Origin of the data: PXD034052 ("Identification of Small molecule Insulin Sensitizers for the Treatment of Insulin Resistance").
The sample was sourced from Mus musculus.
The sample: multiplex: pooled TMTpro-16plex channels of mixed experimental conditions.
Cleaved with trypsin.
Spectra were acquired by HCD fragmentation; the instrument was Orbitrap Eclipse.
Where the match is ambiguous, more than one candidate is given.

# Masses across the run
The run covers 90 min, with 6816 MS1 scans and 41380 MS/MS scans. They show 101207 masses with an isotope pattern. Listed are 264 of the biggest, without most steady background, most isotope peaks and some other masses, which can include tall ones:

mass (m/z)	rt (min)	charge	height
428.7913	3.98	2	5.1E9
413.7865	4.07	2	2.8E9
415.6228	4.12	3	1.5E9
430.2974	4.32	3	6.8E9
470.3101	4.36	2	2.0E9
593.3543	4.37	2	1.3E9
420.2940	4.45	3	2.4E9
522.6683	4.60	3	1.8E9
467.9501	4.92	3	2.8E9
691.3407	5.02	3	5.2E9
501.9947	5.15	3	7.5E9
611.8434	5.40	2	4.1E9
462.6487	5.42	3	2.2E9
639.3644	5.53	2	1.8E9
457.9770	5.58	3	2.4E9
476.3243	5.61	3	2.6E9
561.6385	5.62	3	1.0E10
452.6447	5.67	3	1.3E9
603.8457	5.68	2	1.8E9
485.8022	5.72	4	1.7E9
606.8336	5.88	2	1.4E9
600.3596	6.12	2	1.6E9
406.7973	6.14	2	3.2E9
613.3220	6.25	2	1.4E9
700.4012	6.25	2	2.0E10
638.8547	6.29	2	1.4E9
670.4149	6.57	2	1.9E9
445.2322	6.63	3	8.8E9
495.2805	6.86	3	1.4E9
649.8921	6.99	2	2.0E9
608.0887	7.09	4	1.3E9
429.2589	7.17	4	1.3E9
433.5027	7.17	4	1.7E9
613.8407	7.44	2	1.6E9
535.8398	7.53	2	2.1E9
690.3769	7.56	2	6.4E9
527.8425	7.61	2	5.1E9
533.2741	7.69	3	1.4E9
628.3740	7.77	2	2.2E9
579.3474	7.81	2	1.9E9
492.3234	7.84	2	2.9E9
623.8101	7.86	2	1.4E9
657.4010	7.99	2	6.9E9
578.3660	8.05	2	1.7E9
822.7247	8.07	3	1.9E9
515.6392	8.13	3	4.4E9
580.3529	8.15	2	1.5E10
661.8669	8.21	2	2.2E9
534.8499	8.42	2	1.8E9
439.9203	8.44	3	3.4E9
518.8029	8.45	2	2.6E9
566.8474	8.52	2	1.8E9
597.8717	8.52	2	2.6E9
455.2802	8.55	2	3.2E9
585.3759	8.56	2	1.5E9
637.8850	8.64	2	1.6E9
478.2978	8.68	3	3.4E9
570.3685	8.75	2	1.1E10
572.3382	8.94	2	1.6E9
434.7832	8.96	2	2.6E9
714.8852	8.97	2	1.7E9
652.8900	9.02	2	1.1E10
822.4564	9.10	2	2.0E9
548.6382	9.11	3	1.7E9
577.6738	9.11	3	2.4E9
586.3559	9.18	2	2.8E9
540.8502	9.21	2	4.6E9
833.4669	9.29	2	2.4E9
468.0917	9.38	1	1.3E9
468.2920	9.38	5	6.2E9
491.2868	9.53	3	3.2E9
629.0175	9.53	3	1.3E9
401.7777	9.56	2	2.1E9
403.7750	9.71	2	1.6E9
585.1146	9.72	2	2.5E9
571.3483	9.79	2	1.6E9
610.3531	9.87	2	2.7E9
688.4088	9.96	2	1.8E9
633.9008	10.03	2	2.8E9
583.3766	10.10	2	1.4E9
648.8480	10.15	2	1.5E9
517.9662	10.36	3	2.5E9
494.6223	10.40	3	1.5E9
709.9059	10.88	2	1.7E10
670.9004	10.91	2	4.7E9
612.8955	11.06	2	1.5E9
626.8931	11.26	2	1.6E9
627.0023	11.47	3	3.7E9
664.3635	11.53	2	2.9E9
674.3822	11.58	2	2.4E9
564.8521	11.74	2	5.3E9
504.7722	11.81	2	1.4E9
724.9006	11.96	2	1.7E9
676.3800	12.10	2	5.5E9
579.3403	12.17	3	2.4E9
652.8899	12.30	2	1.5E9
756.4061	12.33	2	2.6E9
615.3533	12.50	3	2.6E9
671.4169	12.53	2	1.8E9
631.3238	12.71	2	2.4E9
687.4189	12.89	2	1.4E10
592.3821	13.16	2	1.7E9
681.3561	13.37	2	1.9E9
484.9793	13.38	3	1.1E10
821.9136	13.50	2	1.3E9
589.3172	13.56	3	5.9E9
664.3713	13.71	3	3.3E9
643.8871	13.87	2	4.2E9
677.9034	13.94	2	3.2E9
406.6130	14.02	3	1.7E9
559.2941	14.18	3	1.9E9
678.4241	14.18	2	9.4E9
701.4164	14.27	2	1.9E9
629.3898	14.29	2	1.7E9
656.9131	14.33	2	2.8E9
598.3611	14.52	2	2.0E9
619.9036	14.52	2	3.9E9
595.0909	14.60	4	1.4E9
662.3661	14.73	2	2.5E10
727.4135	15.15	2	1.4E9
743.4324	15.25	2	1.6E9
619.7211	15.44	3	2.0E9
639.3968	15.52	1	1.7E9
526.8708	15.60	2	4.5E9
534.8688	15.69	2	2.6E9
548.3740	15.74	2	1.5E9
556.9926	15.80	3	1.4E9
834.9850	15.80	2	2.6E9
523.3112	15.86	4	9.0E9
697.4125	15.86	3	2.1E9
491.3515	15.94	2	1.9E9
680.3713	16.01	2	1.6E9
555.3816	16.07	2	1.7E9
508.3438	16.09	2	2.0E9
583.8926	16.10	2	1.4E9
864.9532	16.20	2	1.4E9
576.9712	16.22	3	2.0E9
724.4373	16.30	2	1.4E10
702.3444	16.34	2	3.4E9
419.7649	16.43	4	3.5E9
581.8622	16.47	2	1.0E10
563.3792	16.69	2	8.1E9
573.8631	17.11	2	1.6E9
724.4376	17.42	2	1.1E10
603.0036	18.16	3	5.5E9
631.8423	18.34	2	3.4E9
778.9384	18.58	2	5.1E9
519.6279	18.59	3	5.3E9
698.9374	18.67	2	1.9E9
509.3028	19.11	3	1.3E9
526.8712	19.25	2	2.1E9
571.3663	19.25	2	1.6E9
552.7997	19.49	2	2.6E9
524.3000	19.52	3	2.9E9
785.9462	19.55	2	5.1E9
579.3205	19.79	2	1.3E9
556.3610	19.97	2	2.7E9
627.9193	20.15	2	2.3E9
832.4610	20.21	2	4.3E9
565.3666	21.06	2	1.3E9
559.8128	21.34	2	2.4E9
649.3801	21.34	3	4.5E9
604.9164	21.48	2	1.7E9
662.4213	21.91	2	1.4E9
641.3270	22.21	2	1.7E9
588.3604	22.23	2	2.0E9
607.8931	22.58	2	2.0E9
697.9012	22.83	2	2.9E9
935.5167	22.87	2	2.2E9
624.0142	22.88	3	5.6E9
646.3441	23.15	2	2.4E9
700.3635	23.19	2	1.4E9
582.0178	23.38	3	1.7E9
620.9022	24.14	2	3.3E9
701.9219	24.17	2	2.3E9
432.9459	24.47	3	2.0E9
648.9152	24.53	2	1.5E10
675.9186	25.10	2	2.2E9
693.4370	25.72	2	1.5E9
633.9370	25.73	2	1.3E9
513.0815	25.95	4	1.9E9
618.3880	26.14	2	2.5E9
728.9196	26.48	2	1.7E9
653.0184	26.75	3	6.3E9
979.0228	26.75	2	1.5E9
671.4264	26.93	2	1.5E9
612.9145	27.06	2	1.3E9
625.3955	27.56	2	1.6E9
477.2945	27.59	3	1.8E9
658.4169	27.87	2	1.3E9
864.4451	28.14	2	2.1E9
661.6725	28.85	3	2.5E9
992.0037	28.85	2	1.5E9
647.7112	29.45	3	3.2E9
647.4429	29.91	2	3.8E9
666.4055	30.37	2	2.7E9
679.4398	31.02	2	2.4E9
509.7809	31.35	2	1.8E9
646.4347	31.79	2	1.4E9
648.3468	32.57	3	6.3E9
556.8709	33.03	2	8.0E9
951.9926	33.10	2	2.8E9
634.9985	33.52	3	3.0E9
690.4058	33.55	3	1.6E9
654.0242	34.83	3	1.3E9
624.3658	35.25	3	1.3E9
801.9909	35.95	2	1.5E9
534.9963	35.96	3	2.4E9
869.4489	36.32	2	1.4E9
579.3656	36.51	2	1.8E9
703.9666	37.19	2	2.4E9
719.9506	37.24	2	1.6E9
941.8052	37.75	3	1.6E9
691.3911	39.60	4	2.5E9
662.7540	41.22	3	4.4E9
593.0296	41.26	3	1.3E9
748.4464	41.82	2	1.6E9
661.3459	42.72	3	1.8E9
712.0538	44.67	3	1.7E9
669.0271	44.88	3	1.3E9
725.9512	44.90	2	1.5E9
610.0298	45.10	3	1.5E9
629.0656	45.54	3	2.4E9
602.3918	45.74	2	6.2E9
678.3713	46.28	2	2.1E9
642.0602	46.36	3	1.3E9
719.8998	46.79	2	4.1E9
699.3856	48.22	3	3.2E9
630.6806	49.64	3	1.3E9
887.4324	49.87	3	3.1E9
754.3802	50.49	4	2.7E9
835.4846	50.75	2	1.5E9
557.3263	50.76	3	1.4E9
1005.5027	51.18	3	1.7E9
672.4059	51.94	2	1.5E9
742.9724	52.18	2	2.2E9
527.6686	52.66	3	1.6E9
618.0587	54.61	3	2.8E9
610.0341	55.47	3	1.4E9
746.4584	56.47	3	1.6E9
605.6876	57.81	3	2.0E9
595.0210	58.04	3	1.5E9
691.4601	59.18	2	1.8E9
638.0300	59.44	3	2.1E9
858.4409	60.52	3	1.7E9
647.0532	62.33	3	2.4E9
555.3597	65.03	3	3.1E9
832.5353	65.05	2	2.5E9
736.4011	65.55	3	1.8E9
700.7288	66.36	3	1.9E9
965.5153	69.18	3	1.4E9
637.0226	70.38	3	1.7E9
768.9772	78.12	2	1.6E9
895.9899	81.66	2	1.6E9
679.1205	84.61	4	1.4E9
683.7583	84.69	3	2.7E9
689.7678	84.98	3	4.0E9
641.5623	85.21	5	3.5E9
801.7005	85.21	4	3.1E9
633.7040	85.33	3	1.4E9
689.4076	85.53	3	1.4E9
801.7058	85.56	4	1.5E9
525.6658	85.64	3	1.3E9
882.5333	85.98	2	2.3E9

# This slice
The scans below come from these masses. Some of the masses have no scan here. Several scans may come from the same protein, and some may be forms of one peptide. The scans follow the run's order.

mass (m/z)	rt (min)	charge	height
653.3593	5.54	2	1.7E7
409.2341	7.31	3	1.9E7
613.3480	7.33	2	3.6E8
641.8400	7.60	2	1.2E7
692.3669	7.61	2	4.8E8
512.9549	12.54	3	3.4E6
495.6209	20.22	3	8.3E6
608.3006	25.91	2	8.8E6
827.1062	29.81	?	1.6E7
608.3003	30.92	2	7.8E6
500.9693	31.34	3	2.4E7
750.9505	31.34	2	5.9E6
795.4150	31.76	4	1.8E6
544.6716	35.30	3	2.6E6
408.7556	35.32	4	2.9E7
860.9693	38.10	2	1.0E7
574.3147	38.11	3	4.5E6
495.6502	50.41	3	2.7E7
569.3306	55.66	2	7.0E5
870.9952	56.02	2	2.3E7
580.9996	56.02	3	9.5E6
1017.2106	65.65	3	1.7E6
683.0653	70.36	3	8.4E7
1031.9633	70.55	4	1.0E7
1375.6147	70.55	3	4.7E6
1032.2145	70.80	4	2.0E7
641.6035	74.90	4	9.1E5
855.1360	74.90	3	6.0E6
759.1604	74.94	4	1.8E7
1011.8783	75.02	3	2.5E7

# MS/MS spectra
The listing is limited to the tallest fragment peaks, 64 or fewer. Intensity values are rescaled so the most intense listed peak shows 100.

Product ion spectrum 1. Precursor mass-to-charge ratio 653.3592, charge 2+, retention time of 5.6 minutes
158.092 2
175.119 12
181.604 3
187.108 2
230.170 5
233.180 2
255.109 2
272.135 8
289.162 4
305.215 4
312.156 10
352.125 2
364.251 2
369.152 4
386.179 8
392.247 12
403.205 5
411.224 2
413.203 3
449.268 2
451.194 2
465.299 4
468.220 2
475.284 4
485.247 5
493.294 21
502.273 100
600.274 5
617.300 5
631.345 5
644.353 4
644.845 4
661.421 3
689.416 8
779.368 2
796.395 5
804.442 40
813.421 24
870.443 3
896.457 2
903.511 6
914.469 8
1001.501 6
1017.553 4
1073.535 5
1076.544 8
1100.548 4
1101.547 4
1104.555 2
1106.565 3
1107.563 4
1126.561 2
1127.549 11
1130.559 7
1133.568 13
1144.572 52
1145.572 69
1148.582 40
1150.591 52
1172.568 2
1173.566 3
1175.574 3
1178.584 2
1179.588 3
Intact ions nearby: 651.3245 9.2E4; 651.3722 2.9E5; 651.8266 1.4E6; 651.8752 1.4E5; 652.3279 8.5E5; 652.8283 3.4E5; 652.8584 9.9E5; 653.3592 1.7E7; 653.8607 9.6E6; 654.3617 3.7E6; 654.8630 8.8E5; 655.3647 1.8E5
Peptide call: (+304.21)-STPVDVNNR (confidence 99%)
From: T-complex protein 1 subunit gamma (Cct3, P80318)
Ions assigned: y1-NH3 = 158.092; y1 = 175.119; y2-NH3 = 272.135; y2 = 289.162; cleaved tag = 305.215; internal PVD = 312.156; a1 = 364.251; y3-NH3 = 386.179; b1 = 392.247; y3 = 403.205; internal PVDV = 411.224; internal TPVD = 413.203; a2 = 465.299; b2-H2O = 475.284; y4-NH3 = 485.247; b2 = 493.294; y4 = 502.273; y5-NH3 = 600.274; y5 = 617.300; prec-H2O++ = 644.353; prec-NH3++ = 644.845; a4 = 661.421; b4 = 689.416; y7-NH3 = 796.395; b5 = 804.442; y7 = 813.421; y8-H2O = 896.457; b6 = 903.511; y8 = 914.469; b7 = 1017.553

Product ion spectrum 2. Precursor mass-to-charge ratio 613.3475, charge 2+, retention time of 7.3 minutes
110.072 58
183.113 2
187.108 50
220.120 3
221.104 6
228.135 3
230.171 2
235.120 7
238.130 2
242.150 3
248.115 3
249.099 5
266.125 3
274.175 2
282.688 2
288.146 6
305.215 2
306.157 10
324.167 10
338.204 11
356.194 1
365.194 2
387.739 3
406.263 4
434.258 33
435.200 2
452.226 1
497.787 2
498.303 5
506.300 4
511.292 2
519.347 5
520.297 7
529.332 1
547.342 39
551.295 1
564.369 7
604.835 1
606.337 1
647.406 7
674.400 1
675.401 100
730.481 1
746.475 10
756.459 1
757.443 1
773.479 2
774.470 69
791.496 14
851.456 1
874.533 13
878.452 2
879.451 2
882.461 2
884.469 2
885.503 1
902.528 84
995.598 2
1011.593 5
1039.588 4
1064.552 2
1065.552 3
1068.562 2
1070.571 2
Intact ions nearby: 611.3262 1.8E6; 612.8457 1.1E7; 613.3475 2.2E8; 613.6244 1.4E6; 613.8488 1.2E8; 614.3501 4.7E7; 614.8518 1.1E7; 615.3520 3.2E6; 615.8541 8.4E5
Peptide call: (+304.21)-EIQVQHPA (confidence 99%)
From: T-complex protein 1 subunit gamma (Cct3, P80318)
Ions assigned: H immonium = 110.072; y2 = 187.108; internal QV = 228.135; internal HP = 235.120; internal QH-CO = 238.130; internal IQ = 242.150; internal QH = 266.125; cleaved tag = 305.215; y3-H2O = 306.157; y3 = 324.167; internal QVQ = 356.194; internal VQH = 365.194; a1 = 406.263; b1 = 434.258; y4-NH3 = 435.200; y4 = 452.226; b6-H2O++ = 511.292; a2 = 519.347; b6++ = 520.297; b2-H2O = 529.332; b2 = 547.342; y5 = 551.295; prec-NH3++ = 604.835; a3 = 647.406; b3 = 675.401; a4 = 746.475; b4-H2O = 756.459; b4-NH3 = 757.443; b4 = 774.470; a5 = 874.533; b5-NH3 = 885.503; b5 = 902.528; a6 = 1011.593; b6 = 1039.588

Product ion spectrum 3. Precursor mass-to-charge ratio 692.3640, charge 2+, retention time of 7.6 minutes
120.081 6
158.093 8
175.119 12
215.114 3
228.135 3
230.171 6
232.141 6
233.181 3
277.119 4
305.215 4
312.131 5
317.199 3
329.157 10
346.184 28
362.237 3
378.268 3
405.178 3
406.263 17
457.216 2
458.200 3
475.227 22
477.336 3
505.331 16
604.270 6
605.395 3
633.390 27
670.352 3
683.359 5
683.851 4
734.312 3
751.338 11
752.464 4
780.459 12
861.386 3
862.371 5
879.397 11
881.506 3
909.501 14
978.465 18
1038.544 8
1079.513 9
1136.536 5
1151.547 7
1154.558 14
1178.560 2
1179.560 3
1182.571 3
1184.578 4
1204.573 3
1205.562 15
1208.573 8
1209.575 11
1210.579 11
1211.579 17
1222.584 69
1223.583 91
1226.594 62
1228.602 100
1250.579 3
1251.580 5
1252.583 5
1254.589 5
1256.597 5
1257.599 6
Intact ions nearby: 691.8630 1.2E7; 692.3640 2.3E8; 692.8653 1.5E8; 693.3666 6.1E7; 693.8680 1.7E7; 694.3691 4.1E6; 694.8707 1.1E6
Peptide call: (+304.21)-TVQFEENGR (confidence 99%)
From: T-complex protein 1 subunit gamma (Cct3, P80318)
Ions assigned: F immonium = 120.081; y1-NH3 = 158.093; y1 = 175.119; y2-NH3 = 215.114; y2 = 232.141; cleaved tag = 305.215; y3-NH3 = 329.157; y3 = 346.184; a1 = 378.268; internal QFE = 405.178; b1 = 406.263; y4-H2O = 457.216; y4-NH3 = 458.200; y4 = 475.227; a2 = 477.336; b2 = 505.331; y5 = 604.270; a3 = 605.395; b3 = 633.390; prec-H2O++ = 683.359; prec-NH3++ = 683.851; y6-NH3 = 734.312; y6 = 751.338; a4 = 752.464; b4 = 780.459; y7-H2O = 861.386; y7-NH3 = 862.371; y7 = 879.397; a5 = 881.506; b5 = 909.501; y8 = 978.465; b6 = 1038.544

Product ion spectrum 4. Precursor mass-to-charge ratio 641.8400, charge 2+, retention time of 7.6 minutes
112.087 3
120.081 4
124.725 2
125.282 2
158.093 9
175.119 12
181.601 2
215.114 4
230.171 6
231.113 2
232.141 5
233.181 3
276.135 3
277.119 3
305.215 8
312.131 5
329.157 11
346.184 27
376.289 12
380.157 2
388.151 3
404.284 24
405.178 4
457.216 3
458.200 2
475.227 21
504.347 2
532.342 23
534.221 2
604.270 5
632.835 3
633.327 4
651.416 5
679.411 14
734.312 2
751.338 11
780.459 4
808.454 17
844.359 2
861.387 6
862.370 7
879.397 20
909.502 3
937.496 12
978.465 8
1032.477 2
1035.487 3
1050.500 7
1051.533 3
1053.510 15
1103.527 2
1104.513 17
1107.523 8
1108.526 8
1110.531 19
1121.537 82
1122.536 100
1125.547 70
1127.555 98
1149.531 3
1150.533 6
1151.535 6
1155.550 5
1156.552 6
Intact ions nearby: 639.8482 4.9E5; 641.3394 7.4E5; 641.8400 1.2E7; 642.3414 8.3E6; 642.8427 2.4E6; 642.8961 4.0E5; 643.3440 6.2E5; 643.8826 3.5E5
Relative to scan 3, this peptide measures about 101.05 Da lighter. Shared peaks include scan 3's y1, y2, y3, y4, y5, y6 and y7. Shifted by that mass: scan 3's b2 to 404.284 (b1 here), b3 to 532.342 (b2 here), b4 to 679.411 (b3 here), b5 to 808.454 (b4 here), b6 to 937.496 (b5 here).
Peptide call: (+304.21)-VQFEENGR (confidence 99%)
From: T-complex protein 1 subunit gamma (Cct3, P80318)
Ions assigned: R-NH3 immonium = 112.087; F immonium = 120.081; y1-NH3 = 158.093; y1 = 175.119; y2-NH3 = 215.114; y2 = 232.141; cleaved tag = 305.215; y3-NH3 = 329.157; y3 = 346.184; a1 = 376.289; b1 = 404.284; internal QFE = 405.178; y4-H2O = 457.216; y4-NH3 = 458.200; y4 = 475.227; a2 = 504.347; b2 = 532.342; internal QFEE = 534.221; y5 = 604.270; prec-H2O++ = 632.835; prec-NH3++ = 633.327; a3 = 651.416; b3 = 679.411; y6-NH3 = 734.312; y6 = 751.338; a4 = 780.459; b4 = 808.454; y7-H2O = 861.387; y7-NH3 = 862.370; y7 = 879.397; a5 = 909.502; b5 = 937.496; b6 = 1051.533

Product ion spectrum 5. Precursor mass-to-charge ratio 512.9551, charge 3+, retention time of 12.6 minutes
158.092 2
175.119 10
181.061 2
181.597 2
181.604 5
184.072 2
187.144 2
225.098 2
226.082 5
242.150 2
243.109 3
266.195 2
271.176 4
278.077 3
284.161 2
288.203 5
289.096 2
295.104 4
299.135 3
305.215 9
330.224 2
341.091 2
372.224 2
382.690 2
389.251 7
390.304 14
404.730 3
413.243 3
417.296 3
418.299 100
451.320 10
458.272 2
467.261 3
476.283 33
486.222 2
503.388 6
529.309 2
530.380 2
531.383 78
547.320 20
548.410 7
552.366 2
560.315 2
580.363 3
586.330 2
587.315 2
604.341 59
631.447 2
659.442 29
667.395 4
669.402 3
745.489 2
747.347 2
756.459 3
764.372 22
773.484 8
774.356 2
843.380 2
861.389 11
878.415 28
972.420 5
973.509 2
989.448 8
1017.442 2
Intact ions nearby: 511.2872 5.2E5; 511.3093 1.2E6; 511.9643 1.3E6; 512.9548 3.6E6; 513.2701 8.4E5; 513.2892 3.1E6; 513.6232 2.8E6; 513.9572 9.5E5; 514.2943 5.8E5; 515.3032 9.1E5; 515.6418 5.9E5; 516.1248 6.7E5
Peptide call: (+304.21)-LIQNC(+57.02)GASTIR (confidence 99%)
From: T-complex protein 1 subunit gamma (Cct3, P80318)
Ions assigned: y1-NH3 = 158.092; y1 = 175.119; internal IQ = 242.150; internal QN = 243.109; y2-NH3 = 271.176; y2 = 288.203; internal C(+57.02)GA = 289.096; cleaved tag = 305.215; y3-NH3 = 372.224; y7++ = 382.690; y3 = 389.251; a1 = 390.304; b1 = 418.299; y4-H2O = 458.272; y4 = 476.283; a2 = 503.388; y5-H2O = 529.309; b2 = 531.383; y5 = 547.320; y6-H2O = 586.330; y6-NH3 = 587.315; y6 = 604.341; a3 = 631.447; b3 = 659.442; a4 = 745.489; y7-NH3 = 747.347; b4-NH3 = 756.459; y7 = 764.372; b4 = 773.484; y8-NH3 = 861.389; y8 = 878.415; b6-NH3 = 973.509; y9-NH3 = 989.448

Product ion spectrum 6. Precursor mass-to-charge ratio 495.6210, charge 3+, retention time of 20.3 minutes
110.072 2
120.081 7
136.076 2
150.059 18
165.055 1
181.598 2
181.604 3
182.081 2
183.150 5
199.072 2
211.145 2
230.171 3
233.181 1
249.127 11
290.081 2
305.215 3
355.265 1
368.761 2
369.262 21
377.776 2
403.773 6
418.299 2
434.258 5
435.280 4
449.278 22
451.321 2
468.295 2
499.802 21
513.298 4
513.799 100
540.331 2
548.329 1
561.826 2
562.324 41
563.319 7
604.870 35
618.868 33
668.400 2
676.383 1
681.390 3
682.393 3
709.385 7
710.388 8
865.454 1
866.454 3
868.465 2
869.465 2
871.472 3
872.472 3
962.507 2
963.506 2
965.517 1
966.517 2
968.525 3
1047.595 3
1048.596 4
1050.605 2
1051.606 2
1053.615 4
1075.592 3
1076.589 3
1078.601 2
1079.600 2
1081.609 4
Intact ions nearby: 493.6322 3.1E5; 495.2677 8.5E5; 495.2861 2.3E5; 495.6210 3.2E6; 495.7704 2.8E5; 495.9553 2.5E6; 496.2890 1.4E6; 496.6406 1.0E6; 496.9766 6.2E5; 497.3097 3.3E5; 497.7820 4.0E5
Peptide call: (+304.21)-K(+304.21)C(+57.02)EPIVM (confidence 98%)
From: Coronin-1B (Coro1b, Q9WUM3)
Ions assigned: y1 = 150.059; internal PI-CO = 183.150; internal PI = 211.145; y2 = 249.127; internal C(+57.02)E = 290.081; cleaved tag = 305.215; b1++ = 369.262; b2++ = 449.278; b3++ = 513.799; b4++ = 562.324; b5++ = 618.868; b6++ = 668.400

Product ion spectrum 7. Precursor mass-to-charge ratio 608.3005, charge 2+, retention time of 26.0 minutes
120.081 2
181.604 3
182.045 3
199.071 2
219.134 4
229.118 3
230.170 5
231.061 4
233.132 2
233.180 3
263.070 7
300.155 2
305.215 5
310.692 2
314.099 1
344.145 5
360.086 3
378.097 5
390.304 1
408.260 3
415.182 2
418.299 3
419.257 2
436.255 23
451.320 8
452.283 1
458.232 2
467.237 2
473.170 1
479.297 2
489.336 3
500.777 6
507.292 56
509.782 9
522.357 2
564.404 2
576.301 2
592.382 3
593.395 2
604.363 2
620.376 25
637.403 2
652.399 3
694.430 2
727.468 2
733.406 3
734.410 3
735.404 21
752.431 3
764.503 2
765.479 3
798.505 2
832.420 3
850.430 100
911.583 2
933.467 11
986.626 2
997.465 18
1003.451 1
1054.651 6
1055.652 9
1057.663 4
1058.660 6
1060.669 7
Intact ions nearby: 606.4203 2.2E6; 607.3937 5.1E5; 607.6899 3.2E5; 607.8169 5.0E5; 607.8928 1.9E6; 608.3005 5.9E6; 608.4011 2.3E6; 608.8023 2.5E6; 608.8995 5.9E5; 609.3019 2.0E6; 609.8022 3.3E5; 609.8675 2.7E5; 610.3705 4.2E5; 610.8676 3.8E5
Peptide call: (+304.21)-MALDDM(+15.99)IS (confidence 99%)
From: T-complex protein 1 subunit gamma (Cct3, P80318)
Ions assigned: y2 = 219.134; internal LD = 229.118; internal DD = 231.061; internal DM(+15.99) = 263.070; internal ALD = 300.155; cleaved tag = 305.215; internal LDD = 344.145; internal DDM(+15.99) = 378.097; a1 = 408.260; internal ALDD = 415.182; b1 = 436.255; a2 = 479.297; b2 = 507.292; prec-CH4SO++ = 576.301; a3 = 592.382; b3 = 620.376; b4 = 735.404; b5-H2O = 832.420; b5 = 850.430; b6-CH4SO = 933.467; b6 = 997.465

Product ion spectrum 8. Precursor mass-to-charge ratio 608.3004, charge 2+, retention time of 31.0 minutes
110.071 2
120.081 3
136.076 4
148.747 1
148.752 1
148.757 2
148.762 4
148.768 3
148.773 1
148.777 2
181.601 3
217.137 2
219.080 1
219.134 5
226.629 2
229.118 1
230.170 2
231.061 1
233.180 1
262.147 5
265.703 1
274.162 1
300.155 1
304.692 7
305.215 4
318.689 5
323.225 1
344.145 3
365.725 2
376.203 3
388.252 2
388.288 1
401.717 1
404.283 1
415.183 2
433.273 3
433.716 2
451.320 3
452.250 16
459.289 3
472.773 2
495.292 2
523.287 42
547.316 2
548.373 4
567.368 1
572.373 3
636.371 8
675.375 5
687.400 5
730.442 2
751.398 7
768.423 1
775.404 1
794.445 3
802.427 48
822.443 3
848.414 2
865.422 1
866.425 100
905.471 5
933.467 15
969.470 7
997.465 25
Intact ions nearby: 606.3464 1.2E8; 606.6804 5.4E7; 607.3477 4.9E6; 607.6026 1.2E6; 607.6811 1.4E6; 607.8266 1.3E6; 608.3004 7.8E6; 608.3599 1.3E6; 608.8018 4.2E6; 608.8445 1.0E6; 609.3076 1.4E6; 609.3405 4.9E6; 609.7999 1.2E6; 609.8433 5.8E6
Peptide call: (+304.21)-M(+15.99)ALDDMIS (confidence 99%)
From: T-complex protein 1 subunit gamma (Cct3, P80318)
Ions assigned: y2 = 219.134; internal LD = 229.118; internal DD = 231.061; internal ALD = 300.155; cleaved tag = 305.215; internal LDD = 344.145; internal ALDD = 415.183; b1 = 452.250; b2-CH4SO = 459.289; a2 = 495.292; b2 = 523.287; b3-CH4SO = 572.373; b3 = 636.371; b4-CH4SO = 687.400; b4 = 751.398; b5-CH4SO = 802.427; b5-H2O = 848.414; b5 = 866.425; b6-CH4SO = 933.467; a6 = 969.470; b6 = 997.465

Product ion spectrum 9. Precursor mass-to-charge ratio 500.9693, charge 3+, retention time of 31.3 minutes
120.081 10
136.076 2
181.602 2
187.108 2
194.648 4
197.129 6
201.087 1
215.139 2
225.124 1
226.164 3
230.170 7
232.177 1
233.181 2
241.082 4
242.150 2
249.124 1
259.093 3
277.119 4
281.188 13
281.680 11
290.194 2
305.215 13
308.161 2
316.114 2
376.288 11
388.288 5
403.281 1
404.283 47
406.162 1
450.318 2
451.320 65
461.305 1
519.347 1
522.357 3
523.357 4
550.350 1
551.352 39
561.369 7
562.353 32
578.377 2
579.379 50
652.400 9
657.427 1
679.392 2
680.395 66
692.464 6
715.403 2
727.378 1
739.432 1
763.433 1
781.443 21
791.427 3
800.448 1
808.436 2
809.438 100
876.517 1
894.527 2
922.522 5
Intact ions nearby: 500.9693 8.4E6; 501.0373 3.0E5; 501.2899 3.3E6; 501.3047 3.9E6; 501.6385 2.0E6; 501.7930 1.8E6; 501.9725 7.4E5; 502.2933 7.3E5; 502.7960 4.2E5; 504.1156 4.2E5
Peptide call: (+304.21)-VFEEIQK(+304.21) (confidence 95%)
From: Nardilysin (Nrdc, Q8BHG1)
Ions assigned: F immonium = 120.081; y1++ = 226.164; internal EE-H2O = 241.082; internal IQ = 242.150; internal FE-CO = 249.124; internal EE = 259.093; internal FE = 277.119; y2-NH3++ = 281.680; y2++ = 290.194; cleaved tag = 305.215; a1 = 376.288; b1 = 404.283; internal FEE = 406.162; y1 = 451.320; a2 = 523.357; b2 = 551.352; y2-H2O = 561.369; y2-NH3 = 562.353; y2 = 579.379; a3 = 652.400; b3 = 680.395; y3 = 692.464; a4 = 781.443; b4-H2O = 791.427; b4 = 809.438; a5 = 894.527; b5 = 922.522

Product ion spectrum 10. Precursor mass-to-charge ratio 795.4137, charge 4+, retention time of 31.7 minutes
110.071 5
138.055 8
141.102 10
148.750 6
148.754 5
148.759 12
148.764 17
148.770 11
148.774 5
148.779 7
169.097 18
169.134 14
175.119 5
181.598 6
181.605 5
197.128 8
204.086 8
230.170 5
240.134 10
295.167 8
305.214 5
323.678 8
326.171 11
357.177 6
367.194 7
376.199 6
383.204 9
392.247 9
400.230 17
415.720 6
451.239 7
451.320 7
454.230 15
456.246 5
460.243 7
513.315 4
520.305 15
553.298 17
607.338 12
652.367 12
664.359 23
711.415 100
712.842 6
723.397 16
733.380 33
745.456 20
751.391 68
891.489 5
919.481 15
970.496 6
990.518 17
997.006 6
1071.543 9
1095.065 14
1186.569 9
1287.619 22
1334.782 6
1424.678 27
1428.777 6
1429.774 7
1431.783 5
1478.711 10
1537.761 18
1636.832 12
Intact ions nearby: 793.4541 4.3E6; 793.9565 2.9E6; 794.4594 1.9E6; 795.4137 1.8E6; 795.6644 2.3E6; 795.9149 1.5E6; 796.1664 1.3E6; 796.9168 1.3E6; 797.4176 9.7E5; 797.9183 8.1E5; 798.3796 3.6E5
Peptide call: (+304.21)-SQSGSPAAPVEQVVIHTDTSGDPTLPQR (confidence 99%)
From: Mediator of DNA damage checkpoint protein 1 (Mdc1, Q5PSV9)
Ions assigned: H immonium = 110.071; internal PA-CO = 141.102; internal PA = 169.097; internal PV-CO = 169.134; y1 = 175.119; internal PV = 197.128; internal PAA = 240.134; cleaved tag = 305.214; internal PVE = 326.171; internal VEQ = 357.177; y3-NH3 = 383.204; b1 = 392.247; y3 = 400.230; internal PVEQ = 454.230; internal VEQV = 456.246; y4 = 513.315; b2 = 520.305; internal PVEQV = 553.298; b3 = 607.338; internal PVEQVV = 652.367; b4 = 664.359; y6 = 711.415; y13++ = 712.842; a5 = 723.397; b5-H2O = 733.380; b5 = 751.391; a7 = 891.489; b7 = 919.481; y9 = 970.496; b8 = 990.518; y18++ = 997.006; y10 = 1071.543; y20++ = 1095.065; y11 = 1186.569; y12 = 1287.619; y13 = 1424.678; y14 = 1537.761; y15 = 1636.832

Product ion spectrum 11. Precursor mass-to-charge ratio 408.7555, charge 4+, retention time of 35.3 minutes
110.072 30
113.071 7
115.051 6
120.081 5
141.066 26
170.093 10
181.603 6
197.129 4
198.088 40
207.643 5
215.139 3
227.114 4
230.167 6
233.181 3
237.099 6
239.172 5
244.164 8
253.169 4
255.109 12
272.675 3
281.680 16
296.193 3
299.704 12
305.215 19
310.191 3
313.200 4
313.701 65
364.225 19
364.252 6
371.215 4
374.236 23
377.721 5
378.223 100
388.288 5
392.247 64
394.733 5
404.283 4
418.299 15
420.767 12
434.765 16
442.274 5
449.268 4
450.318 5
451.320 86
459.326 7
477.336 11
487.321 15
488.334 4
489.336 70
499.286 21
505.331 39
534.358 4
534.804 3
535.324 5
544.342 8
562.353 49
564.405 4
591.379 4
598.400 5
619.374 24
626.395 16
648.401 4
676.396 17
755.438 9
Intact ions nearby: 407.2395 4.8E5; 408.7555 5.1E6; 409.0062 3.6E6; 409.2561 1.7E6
Peptide call: (+304.21)-LAHEIEALK(+304.21) (confidence 99%)
From: Nardilysin (Nrdc, Q8BHG1)
Ions assigned: H immonium = 110.072; cleaved tag = 305.215; b3++ = 313.701; y4-NH3++ = 374.236; b4++ = 378.223; b1 = 418.299; b5++ = 434.765; y1 = 451.320; b2 = 489.336; b6++ = 499.286; b7++ = 534.804; y2 = 564.405; a3 = 598.400; b3 = 626.395; b4 = 755.438

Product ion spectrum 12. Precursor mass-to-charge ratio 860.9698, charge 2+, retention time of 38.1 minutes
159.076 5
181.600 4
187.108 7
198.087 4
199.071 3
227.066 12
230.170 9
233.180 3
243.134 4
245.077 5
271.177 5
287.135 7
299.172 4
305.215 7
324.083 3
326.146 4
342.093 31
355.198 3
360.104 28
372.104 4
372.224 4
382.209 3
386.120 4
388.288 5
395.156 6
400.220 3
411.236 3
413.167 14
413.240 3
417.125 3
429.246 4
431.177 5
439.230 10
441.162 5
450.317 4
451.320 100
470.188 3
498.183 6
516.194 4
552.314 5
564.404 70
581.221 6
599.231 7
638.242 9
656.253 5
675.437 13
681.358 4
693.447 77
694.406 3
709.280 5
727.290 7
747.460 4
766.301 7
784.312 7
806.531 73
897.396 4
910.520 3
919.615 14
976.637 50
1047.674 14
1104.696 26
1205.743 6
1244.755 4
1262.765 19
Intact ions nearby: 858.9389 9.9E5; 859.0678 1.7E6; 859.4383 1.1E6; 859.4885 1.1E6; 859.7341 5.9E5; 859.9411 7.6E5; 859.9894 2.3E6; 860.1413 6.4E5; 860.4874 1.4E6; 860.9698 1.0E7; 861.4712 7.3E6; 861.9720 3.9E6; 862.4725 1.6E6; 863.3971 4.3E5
Peptide call: EDDVGTGAGLLEIK(+304.21) (confidence 99%)
From: T-complex protein 1 subunit gamma (Cct3, P80318)
Ions assigned: internal GT = 159.076; b2-H2O = 227.066; internal LE = 243.134; b2 = 245.077; internal GTGA = 287.135; internal GAGL = 299.172; cleaved tag = 305.215; b3-H2O = 342.093; b3 = 360.104; internal GLLE = 413.240; b4-H2O = 441.162; y1 = 451.320; b5-H2O = 498.183; b5 = 516.194; y2 = 564.404; b6-H2O = 599.231; b7-H2O = 656.253; y3-H2O = 675.437; y3 = 693.447; b8-H2O = 727.290; b9-H2O = 784.312; y4 = 806.531; b10-H2O = 897.396; y5 = 919.615; y6 = 976.637; y7 = 1047.674; y8 = 1104.696; y9 = 1205.743; y10-H2O = 1244.755; y10 = 1262.765

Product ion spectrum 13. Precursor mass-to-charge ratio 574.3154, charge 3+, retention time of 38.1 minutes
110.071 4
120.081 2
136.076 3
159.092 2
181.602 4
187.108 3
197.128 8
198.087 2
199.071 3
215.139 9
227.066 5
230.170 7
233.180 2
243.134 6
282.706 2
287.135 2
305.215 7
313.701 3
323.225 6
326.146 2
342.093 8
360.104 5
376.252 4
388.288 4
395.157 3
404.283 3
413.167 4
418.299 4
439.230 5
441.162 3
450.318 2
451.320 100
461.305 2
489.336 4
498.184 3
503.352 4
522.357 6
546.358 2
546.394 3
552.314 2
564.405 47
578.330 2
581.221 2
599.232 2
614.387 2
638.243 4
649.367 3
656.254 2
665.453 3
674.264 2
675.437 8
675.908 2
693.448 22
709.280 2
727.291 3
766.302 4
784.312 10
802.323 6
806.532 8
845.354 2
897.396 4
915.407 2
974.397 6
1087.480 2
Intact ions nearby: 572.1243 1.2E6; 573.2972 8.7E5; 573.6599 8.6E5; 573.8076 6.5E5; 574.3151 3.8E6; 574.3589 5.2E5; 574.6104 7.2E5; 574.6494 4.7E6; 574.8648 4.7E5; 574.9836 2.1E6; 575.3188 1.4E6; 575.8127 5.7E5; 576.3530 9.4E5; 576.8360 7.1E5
Same neutral mass as scan 12, in a different charge state and at about the same time. Recurring here: that scan's b3, y1, y2, y3 and y4.
Peptide call: EDDVGTGAGLLEIK(+304.21) (confidence 99%)
From: T-complex protein 1 subunit gamma (Cct3, P80318)
Ions assigned: internal LE-CO = 215.139; b2-H2O = 227.066; internal LE = 243.134; y2++ = 282.706; internal GTGA = 287.135; cleaved tag = 305.215; b3-H2O = 342.093; b3 = 360.104; b4-H2O = 441.162; y1 = 451.320; b5-H2O = 498.184; y2-H2O = 546.394; y2 = 564.405; b6-H2O = 599.232; b7-H2O = 656.254; b7 = 674.264; y3-H2O = 675.437; y3 = 693.448; b8-H2O = 727.291; b9-H2O = 784.312; b9 = 802.323; y4 = 806.532; b10-H2O = 897.396; b10 = 915.407

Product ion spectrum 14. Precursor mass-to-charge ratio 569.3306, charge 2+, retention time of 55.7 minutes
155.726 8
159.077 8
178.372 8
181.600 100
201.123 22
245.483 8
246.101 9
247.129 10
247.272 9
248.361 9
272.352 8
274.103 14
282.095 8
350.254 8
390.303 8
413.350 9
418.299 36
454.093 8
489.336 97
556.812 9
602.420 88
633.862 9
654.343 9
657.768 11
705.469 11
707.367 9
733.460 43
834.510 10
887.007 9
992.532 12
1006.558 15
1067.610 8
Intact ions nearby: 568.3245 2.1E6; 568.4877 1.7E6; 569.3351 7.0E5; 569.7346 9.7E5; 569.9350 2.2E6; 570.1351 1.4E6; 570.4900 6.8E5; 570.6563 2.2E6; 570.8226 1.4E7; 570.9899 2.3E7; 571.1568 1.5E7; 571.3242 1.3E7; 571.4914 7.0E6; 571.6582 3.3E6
Peptide call: (+304.21)-IAIMTGDI (confidence 99%)
From: Centrin-3 (Cetn3, O35648)
Ions assigned: internal TG = 159.077; y2 = 247.129; internal TGD = 274.103; a1 = 390.303; b1 = 418.299; b2 = 489.336; b3 = 602.420; a4 = 705.469; b4 = 733.460; b5 = 834.510; b7 = 1006.558

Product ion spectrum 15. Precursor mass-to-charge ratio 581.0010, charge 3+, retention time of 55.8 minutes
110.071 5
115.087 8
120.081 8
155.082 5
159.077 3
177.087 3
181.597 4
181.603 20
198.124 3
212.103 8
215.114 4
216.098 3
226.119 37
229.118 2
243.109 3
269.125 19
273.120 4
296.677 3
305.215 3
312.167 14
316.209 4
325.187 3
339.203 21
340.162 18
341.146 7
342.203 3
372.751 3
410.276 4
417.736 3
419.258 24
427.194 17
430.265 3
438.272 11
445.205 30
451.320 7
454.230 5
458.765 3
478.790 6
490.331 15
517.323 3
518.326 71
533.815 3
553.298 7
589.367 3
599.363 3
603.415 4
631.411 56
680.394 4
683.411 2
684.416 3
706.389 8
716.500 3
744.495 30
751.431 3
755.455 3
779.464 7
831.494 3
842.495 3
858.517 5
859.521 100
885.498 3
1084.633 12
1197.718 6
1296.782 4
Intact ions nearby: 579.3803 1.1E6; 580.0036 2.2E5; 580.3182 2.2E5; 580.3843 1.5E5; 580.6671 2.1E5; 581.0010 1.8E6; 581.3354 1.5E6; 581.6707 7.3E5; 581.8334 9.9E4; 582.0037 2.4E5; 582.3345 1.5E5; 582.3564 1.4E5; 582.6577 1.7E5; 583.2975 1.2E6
Peptide call: (+304.21)-NVLLDPQLVPGGGAS (confidence 99%)
From: T-complex protein 1 subunit gamma (Cct3, P80318)
Ions assigned: internal PG = 155.082; y2-H2O = 159.077; y2 = 177.087; internal PQ-CO = 198.124; internal PGG = 212.103; y3-H2O = 216.098; internal PQ = 226.119; internal LD = 229.118; internal GGGA = 243.109; internal PGGG = 269.125; y4-H2O = 273.120; cleaved tag = 305.215; internal PQL = 339.203; internal PGGGA = 340.162; internal DPQ = 341.146; internal LLD = 342.203; b1 = 419.258; y6-H2O = 427.194; internal PQLV = 438.272; y6 = 445.205; internal LDPQ = 454.230; a2 = 490.331; b2 = 518.326; a3 = 603.415; b3 = 631.411; a4 = 716.500; b4 = 744.495; b5-NH3 = 842.495; b5 = 859.521; b7 = 1084.633; b8 = 1197.718; b9 = 1296.782

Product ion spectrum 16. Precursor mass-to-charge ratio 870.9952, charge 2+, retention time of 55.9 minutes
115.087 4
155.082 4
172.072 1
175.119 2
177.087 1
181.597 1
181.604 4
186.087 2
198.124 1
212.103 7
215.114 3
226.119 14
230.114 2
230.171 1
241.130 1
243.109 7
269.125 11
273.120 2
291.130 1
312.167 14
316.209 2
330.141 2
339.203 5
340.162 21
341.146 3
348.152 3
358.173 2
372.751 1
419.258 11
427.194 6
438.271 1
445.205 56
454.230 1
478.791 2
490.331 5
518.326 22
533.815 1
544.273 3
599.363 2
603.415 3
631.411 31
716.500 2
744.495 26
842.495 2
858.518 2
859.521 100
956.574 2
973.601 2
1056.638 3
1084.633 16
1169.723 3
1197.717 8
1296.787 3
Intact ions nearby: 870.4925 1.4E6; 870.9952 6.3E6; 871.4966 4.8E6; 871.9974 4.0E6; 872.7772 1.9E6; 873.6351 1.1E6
The same neutral mass as scan 15, in a different charge state and at about the same time. The peaks in common include scan 15's b3, b4, b5, b7, b8, b9, y2 and y6.
Peptide call: (+304.21)-NVLLDPQLVPGGGAS (confidence 99%)
From: T-complex protein 1 subunit gamma (Cct3, P80318)
Ions assigned: internal PG = 155.082; internal GGG = 172.072; y2 = 177.087; internal GGA = 186.087; internal PQ-CO = 198.124; internal PGG = 212.103; internal PQ = 226.119; internal GGGA = 243.109; internal PGGG = 269.125; y4-H2O = 273.120; y4 = 291.130; y5-H2O = 330.141; internal PQL = 339.203; internal PGGGA = 340.162; internal DPQ = 341.146; y5 = 348.152; b1 = 419.258; y6-H2O = 427.194; internal PQLV = 438.271; y6 = 445.205; internal LDPQ = 454.230; a2 = 490.331; b2 = 518.326; y7 = 544.273; a3 = 603.415; b3 = 631.411; a4 = 716.500; b4 = 744.495; b5-NH3 = 842.495; b5 = 859.521; b6 = 956.574; a7 = 1056.638; b7 = 1084.633; a8 = 1169.723; b8 = 1197.717; b9 = 1296.787

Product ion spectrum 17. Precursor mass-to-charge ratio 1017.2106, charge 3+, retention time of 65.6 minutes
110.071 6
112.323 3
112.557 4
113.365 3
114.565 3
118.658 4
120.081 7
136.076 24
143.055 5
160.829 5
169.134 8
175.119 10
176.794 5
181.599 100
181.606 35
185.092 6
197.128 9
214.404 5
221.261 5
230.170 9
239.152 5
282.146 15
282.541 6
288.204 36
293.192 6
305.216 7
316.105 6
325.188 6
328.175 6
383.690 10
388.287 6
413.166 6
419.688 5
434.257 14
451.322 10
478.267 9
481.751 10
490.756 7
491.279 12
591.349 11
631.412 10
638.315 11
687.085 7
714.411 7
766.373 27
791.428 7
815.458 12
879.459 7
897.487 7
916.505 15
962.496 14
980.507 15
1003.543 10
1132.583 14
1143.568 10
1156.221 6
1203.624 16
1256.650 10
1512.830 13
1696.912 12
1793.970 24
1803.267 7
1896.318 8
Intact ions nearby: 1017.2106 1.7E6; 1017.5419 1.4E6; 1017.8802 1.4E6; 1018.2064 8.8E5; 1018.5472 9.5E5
Peptide call: (+304.21)-EGM(+15.99)QLTYLPPSPVLAESTTPITDIR (confidence 99%)
From: Nardilysin (Nrdc, Q8BHG1)
Ions assigned: Y immonium = 136.076; internal PV-CO = 169.134; y1 = 175.119; internal PS = 185.092; internal PV = 197.128; internal PPS = 282.146; y2 = 288.204; cleaved tag = 305.216; b1 = 434.257; internal PPSPV = 478.267; b2 = 491.279; internal PPSPVL = 591.349; b3 = 638.315; y6 = 714.411; b4 = 766.373; y15-H2O++ = 791.428; y7 = 815.458; b5 = 879.459; y17++ = 897.487; y8 = 916.505; b6-H2O = 962.496; b6 = 980.507; y9 = 1003.543; y10 = 1132.583; b7 = 1143.568; y11 = 1203.624; b8 = 1256.650; y14 = 1512.830; y16 = 1696.912; y17 = 1793.970

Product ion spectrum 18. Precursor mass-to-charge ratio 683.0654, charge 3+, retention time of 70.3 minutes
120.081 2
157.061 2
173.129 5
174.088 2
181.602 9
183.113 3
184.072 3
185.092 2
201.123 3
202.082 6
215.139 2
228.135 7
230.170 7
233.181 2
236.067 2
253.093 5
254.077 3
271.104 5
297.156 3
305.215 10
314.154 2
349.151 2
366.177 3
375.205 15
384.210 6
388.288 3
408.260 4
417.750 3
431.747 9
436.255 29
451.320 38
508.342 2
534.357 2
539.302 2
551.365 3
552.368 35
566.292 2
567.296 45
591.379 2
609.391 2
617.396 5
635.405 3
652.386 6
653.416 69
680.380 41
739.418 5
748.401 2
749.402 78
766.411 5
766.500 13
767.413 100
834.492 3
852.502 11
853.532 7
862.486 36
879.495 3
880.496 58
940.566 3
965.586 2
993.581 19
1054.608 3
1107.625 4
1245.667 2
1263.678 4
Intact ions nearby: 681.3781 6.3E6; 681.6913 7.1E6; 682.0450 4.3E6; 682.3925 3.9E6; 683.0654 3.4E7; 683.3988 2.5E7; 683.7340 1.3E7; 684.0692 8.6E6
Peptide call: (+304.21)-MMLSIINSSITTK(+304.21) (confidence 99%)
From: T-complex protein 1 subunit gamma (Cct3, P80318)
Ions assigned: internal LS-CO = 173.129; internal NS-CO = 174.088; internal LS-H2O = 183.113; internal NS-H2O = 184.072; internal LS = 201.123; internal NS = 202.082; internal IT = 215.139; internal IN = 228.135; cleaved tag = 305.215; a1 = 408.260; b1 = 436.255; y1 = 451.320; y2-H2O = 534.357; a2 = 539.302; y2 = 552.368; b2 = 567.296; y3-H2O = 635.405; a3 = 652.386; y3 = 653.416; b3 = 680.380; a4 = 739.418; b4-H2O = 749.402; y4 = 766.500; b4 = 767.413; a5 = 852.502; y5 = 853.532; b5-H2O = 862.486; b5 = 880.496; y6 = 940.566; a6 = 965.586; b6 = 993.581; y7 = 1054.608; b7 = 1107.625; b9-H2O = 1263.678

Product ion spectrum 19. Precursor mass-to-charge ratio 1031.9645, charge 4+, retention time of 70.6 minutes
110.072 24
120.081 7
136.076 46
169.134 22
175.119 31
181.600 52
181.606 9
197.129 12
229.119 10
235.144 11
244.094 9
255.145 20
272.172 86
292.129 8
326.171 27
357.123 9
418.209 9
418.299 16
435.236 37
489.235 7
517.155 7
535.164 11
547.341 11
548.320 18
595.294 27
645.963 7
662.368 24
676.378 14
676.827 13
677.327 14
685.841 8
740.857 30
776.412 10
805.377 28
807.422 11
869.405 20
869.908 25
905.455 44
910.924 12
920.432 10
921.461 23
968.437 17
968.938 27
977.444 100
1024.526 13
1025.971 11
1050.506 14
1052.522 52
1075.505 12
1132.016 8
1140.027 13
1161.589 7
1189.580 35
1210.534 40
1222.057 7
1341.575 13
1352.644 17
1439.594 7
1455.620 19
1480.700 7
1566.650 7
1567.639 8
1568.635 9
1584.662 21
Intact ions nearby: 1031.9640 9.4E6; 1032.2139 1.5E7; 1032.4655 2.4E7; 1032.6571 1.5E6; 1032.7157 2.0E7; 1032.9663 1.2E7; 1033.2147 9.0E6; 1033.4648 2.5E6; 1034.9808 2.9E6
Peptide call: (+304.21)-IEDNEFHYQEQTDPVEYVENMC(+57.02)ENMQLYPR (confidence 99%)
From: Nardilysin (Nrdc, Q8BHG1)
Ions assigned: H immonium = 110.072; F immonium = 120.081; Y immonium = 136.076; internal PV-CO = 169.134; y1 = 175.119; internal PV = 197.129; internal VE = 229.119; internal NE = 244.094; y2-NH3 = 255.145; y2 = 272.172; internal YQ = 292.129; internal PVE = 326.171; y3-NH3 = 418.209; b1 = 418.299; y3 = 435.236; internal PVEY = 489.235; internal ENMC(+57.02) = 535.164; b2 = 547.341; y4 = 548.320; b7++ = 595.294; b3 = 662.368; y5 = 676.378; b8++ = 676.827; b8++ 13C = 677.327; b9++ = 740.857; b4 = 776.412; b10++ = 805.377; y6 = 807.422; b11++ = 869.405; b11++ 13C = 869.908; b5 = 905.455; b12-H2O++ = 910.924; y7 = 921.461; b13-H2O++ = 968.437; b13-NH3++ = 968.938; b13++ = 977.444; a6 = 1024.526; b14++ = 1025.971; y8 = 1050.506; b6 = 1052.522; b15++ = 1075.505; b16++ = 1140.027; a7 = 1161.589; b7 = 1189.580; y9 = 1210.534; y10 = 1341.575; b8 = 1352.644; y11 = 1455.620; b9 = 1480.700; y12-H2O = 1566.650; y12-NH3 = 1567.639; y12-NH3 13C = 1568.635; y12 = 1584.662

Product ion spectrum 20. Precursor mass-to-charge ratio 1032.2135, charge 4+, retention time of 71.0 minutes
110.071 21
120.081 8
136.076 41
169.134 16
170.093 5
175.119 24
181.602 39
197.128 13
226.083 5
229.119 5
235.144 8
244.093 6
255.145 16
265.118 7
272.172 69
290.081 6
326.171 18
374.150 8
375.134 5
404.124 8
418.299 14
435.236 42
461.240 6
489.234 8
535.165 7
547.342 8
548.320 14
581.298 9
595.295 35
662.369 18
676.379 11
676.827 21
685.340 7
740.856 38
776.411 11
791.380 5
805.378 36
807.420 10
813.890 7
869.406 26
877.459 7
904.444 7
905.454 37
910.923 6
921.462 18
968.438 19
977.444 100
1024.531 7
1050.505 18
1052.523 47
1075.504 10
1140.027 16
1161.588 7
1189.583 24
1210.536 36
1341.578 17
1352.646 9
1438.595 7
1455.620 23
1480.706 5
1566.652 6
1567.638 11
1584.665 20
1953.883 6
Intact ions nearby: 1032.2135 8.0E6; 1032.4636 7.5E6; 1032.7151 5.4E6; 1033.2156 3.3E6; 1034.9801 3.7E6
Peptide call: (+304.21)-IEDNEFHYQEQTDPVEYVENMC(+57.02)ENMQLYPR as its M+1 isotope (confidence 99%)
From: Nardilysin (Nrdc, Q8BHG1)
Ions assigned: H immonium = 110.071; F immonium = 120.081; Y immonium = 136.076; internal PV-CO = 169.134; y1 = 175.119; internal PV = 197.128; internal NE-H2O = 226.083; internal VE = 229.119; internal NE = 244.093; y2-NH3 = 255.145; y2 = 272.172; internal C(+57.02)E = 290.081; internal PVE = 326.171; internal NMQ = 374.150; internal ENM = 375.134; internal C(+57.02)EN = 404.124; b1 = 418.299; y3 = 435.236; internal PVEY = 489.234; internal ENMC(+57.02) = 535.165; b2 = 547.342; y4 = 548.320; b7++ = 595.295; b3 = 662.369; y5 = 676.379; b8++ = 676.827; b9++ = 740.856; b4 = 776.411; b10++ = 805.378; y6 = 807.420; b11++ = 869.406; a5 = 877.459; y7-NH3 = 904.444; b5 = 905.454; b12-H2O++ = 910.923; y7 = 921.462; b13-H2O++ = 968.438; b13++ = 977.444; a6 = 1024.531; y8 = 1050.505; b6 = 1052.523; b15++ = 1075.504; b16++ = 1140.027; a7 = 1161.588; b7 = 1189.583; y9 = 1210.536; y10 = 1341.578; b8 = 1352.646; y11-NH3 = 1438.595; y11 = 1455.620; b9 = 1480.706; y12-H2O = 1566.652; y12-NH3 = 1567.638; y12 = 1584.665; b13 = 1953.883

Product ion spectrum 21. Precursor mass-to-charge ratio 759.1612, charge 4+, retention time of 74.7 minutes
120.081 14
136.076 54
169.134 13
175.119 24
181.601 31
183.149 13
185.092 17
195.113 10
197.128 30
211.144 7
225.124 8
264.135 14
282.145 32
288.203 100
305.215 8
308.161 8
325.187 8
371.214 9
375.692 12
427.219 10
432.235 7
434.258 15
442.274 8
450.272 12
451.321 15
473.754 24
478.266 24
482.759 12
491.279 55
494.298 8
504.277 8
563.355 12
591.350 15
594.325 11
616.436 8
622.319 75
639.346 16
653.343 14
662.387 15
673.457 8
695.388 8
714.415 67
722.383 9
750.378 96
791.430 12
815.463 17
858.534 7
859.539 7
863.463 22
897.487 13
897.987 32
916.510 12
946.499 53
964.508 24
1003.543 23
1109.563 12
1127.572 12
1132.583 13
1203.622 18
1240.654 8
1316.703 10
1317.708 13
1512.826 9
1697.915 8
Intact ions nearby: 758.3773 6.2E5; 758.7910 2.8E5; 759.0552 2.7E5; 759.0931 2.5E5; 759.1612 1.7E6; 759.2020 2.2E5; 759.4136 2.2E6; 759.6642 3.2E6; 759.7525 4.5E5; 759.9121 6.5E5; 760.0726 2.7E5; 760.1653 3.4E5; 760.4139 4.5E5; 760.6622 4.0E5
Against scan 17, this peptide measures about 15.99 Da lighter. Shared peaks include that scan's y6, y7, y8, y9, y10, y11, y14 and y17++. Shifted by that mass: scan 17's b3 to 622.319, b4 to 750.378, b5 to 863.463, b6 to 964.508, b7 to 1127.572.
Peptide call: (+304.21)-EGMQLTYLPPSPVLAESTTPITDIR (confidence 99%)
From: Nardilysin (Nrdc, Q8BHG1)
Ions assigned: Y immonium = 136.076; internal PV-CO = 169.134; y1 = 175.119; internal LP-CO = 183.149; internal PS = 185.092; internal PP = 195.113; internal PV = 197.128; internal LP = 211.144; internal PPS-H2O = 264.135; internal PPS = 282.145; y2 = 288.203; cleaved tag = 305.215; internal PITD = 427.219; b1 = 434.258; internal PPSPV = 478.266; b2 = 491.279; internal PSPVL = 494.298; y4 = 504.277; internal PPSPVL = 591.350; a3 = 594.325; b3 = 622.319; y6 = 714.415; a4 = 722.383; b4 = 750.378; y15-H2O++ = 791.430; y7 = 815.463; b5 = 863.463; y17++ = 897.487; y8 = 916.510; b6-H2O = 946.499; b6 = 964.508; y9 = 1003.543; b7-H2O = 1109.563; b7 = 1127.572; y10 = 1132.583; y11 = 1203.622; b8 = 1240.654; y12 = 1316.703; y12 13C = 1317.708; y14 = 1512.826

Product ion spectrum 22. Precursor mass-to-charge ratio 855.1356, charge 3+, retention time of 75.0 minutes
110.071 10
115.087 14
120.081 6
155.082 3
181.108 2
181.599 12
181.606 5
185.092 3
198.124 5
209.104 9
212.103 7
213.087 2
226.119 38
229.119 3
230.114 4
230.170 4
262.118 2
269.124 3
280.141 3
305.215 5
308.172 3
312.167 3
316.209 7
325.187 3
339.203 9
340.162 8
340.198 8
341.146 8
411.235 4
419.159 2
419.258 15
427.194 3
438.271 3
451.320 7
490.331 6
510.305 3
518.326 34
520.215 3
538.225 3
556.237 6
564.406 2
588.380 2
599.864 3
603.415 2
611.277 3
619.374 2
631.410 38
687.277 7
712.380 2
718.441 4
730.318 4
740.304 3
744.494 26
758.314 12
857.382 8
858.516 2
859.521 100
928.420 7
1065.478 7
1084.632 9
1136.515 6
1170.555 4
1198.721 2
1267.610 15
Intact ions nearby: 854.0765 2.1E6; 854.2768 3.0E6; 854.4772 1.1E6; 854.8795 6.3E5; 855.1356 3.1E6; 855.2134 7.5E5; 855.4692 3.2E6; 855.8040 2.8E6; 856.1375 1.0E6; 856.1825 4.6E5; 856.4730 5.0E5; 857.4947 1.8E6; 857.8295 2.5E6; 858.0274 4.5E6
Against scan 15, the neutral mass is about 822.40 Da heavier. Recurring here: scan 15's b1, b2, b3, b4, b5 and b7. Moved by the same mass: that scan's y6 to 1267.610 (y14 here).
Peptide call: (+304.21)-NVLLDPQLVPGGGASEMAVAHAL (confidence 99%)
From: T-complex protein 1 subunit gamma (Cct3, P80318)
Ions assigned: H immonium = 110.071; internal PG = 155.082; internal AH-CO = 181.108; internal DP-CO = 185.092; internal PQ-CO = 198.124; internal AH = 209.104; internal PGG = 212.103; internal DP = 213.087; internal PQ = 226.119; internal LD = 229.119; internal PGGG = 269.124; internal AHA = 280.141; cleaved tag = 305.215; internal VAH = 308.172; internal PQL = 339.203; internal PGGGA = 340.162; y3 = 340.198; internal DPQ = 341.146; y4 = 411.235; internal ASEM = 419.159; b1 = 419.258; internal PGGGAS = 427.194; internal PQLV = 438.271; a2 = 490.331; y5 = 510.305; b2 = 518.326; a3 = 603.415; b3 = 631.410; y7 = 712.380; b4 = 744.494; b5 = 859.521; b7 = 1084.632; y13 = 1170.555; y14 = 1267.610

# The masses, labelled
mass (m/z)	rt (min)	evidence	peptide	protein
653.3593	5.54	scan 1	(+304.21)-STPVDVNNR	Cct3
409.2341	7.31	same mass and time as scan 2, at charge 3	(+304.21)-EIQVQHPA	Cct3
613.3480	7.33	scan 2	(+304.21)-EIQVQHPA	Cct3
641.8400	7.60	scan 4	(+304.21)-VQFEENGR	Cct3
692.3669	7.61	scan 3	(+304.21)-TVQFEENGR	Cct3
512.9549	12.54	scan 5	(+304.21)-LIQNC(+57.02)GASTIR	Cct3
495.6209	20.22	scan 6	(+304.21)-K(+304.21)C(+57.02)EPIVM	Coro1b
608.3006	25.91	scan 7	(+304.21)-MALDDM(+15.99)IS	Cct3
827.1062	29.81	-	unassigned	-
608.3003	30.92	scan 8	(+304.21)-M(+15.99)ALDDMIS	Cct3
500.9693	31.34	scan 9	(+304.21)-VFEEIQK(+304.21)	Nrdc
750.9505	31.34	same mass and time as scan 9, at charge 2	(+304.21)-VFEEIQK(+304.21)	Nrdc
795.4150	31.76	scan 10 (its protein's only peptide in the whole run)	(+304.21)-SQSGSPAAPVEQVVIHTDTSGDPTLPQR	Mdc1 (rests on one peptide)
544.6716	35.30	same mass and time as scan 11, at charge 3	(+304.21)-LAHEIEALK(+304.21)	Nrdc
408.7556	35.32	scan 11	(+304.21)-LAHEIEALK(+304.21)	Nrdc
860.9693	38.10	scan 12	EDDVGTGAGLLEIK(+304.21)	Cct3
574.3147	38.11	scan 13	EDDVGTGAGLLEIK(+304.21)	Cct3
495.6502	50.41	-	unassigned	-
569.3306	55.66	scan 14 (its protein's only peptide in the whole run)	(+304.21)-IAIMTGDI	Cetn3 (rests on one peptide)
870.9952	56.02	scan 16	(+304.21)-NVLLDPQLVPGGGAS	Cct3
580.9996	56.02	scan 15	(+304.21)-NVLLDPQLVPGGGAS	Cct3
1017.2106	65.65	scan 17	(+304.21)-EGM(+15.99)QLTYLPPSPVLAESTTPITDIR	Nrdc
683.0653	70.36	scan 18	(+304.21)-MMLSIINSSITTK(+304.21)	Cct3
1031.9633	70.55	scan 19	(+304.21)-IEDNEFHYQEQTDPVEYVENMC(+57.02)ENMQLYPR	Nrdc
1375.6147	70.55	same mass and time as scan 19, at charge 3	(+304.21)-IEDNEFHYQEQTDPVEYVENMC(+57.02)ENMQLYPR	Nrdc
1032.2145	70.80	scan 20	(+304.21)-IEDNEFHYQEQTDPVEYVENMC(+57.02)ENMQLYPR as its M+1 isotope	Nrdc
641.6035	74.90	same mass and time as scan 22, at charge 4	(+304.21)-NVLLDPQLVPGGGASEMAVAHAL	Cct3
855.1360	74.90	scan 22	(+304.21)-NVLLDPQLVPGGGASEMAVAHAL	Cct3
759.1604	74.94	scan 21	(+304.21)-EGMQLTYLPPSPVLAESTTPITDIR	Nrdc
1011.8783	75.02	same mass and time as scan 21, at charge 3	(+304.21)-EGMQLTYLPPSPVLAESTTPITDIR	Nrdc

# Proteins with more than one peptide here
- Scans 1, 2, 3, 4, 5, 7, 8, 12, 13, 15, 16, 18 and 22: 10 peptides of T-complex protein 1 subunit gamma (Cct3, P80318). These scans cover residues 69-76, 128-135, 141-149, 151-163, 182-190, 340-353, 400-422 and 451-461 of its 545 residues.
- Scans 9, 11, 17, 19, 20 and 21: 4 peptides of Nardilysin (Nrdc, Q8BHG1). These scans cover residues 552-588, 1064-1072 and 1121-1145 of its 1161 residues.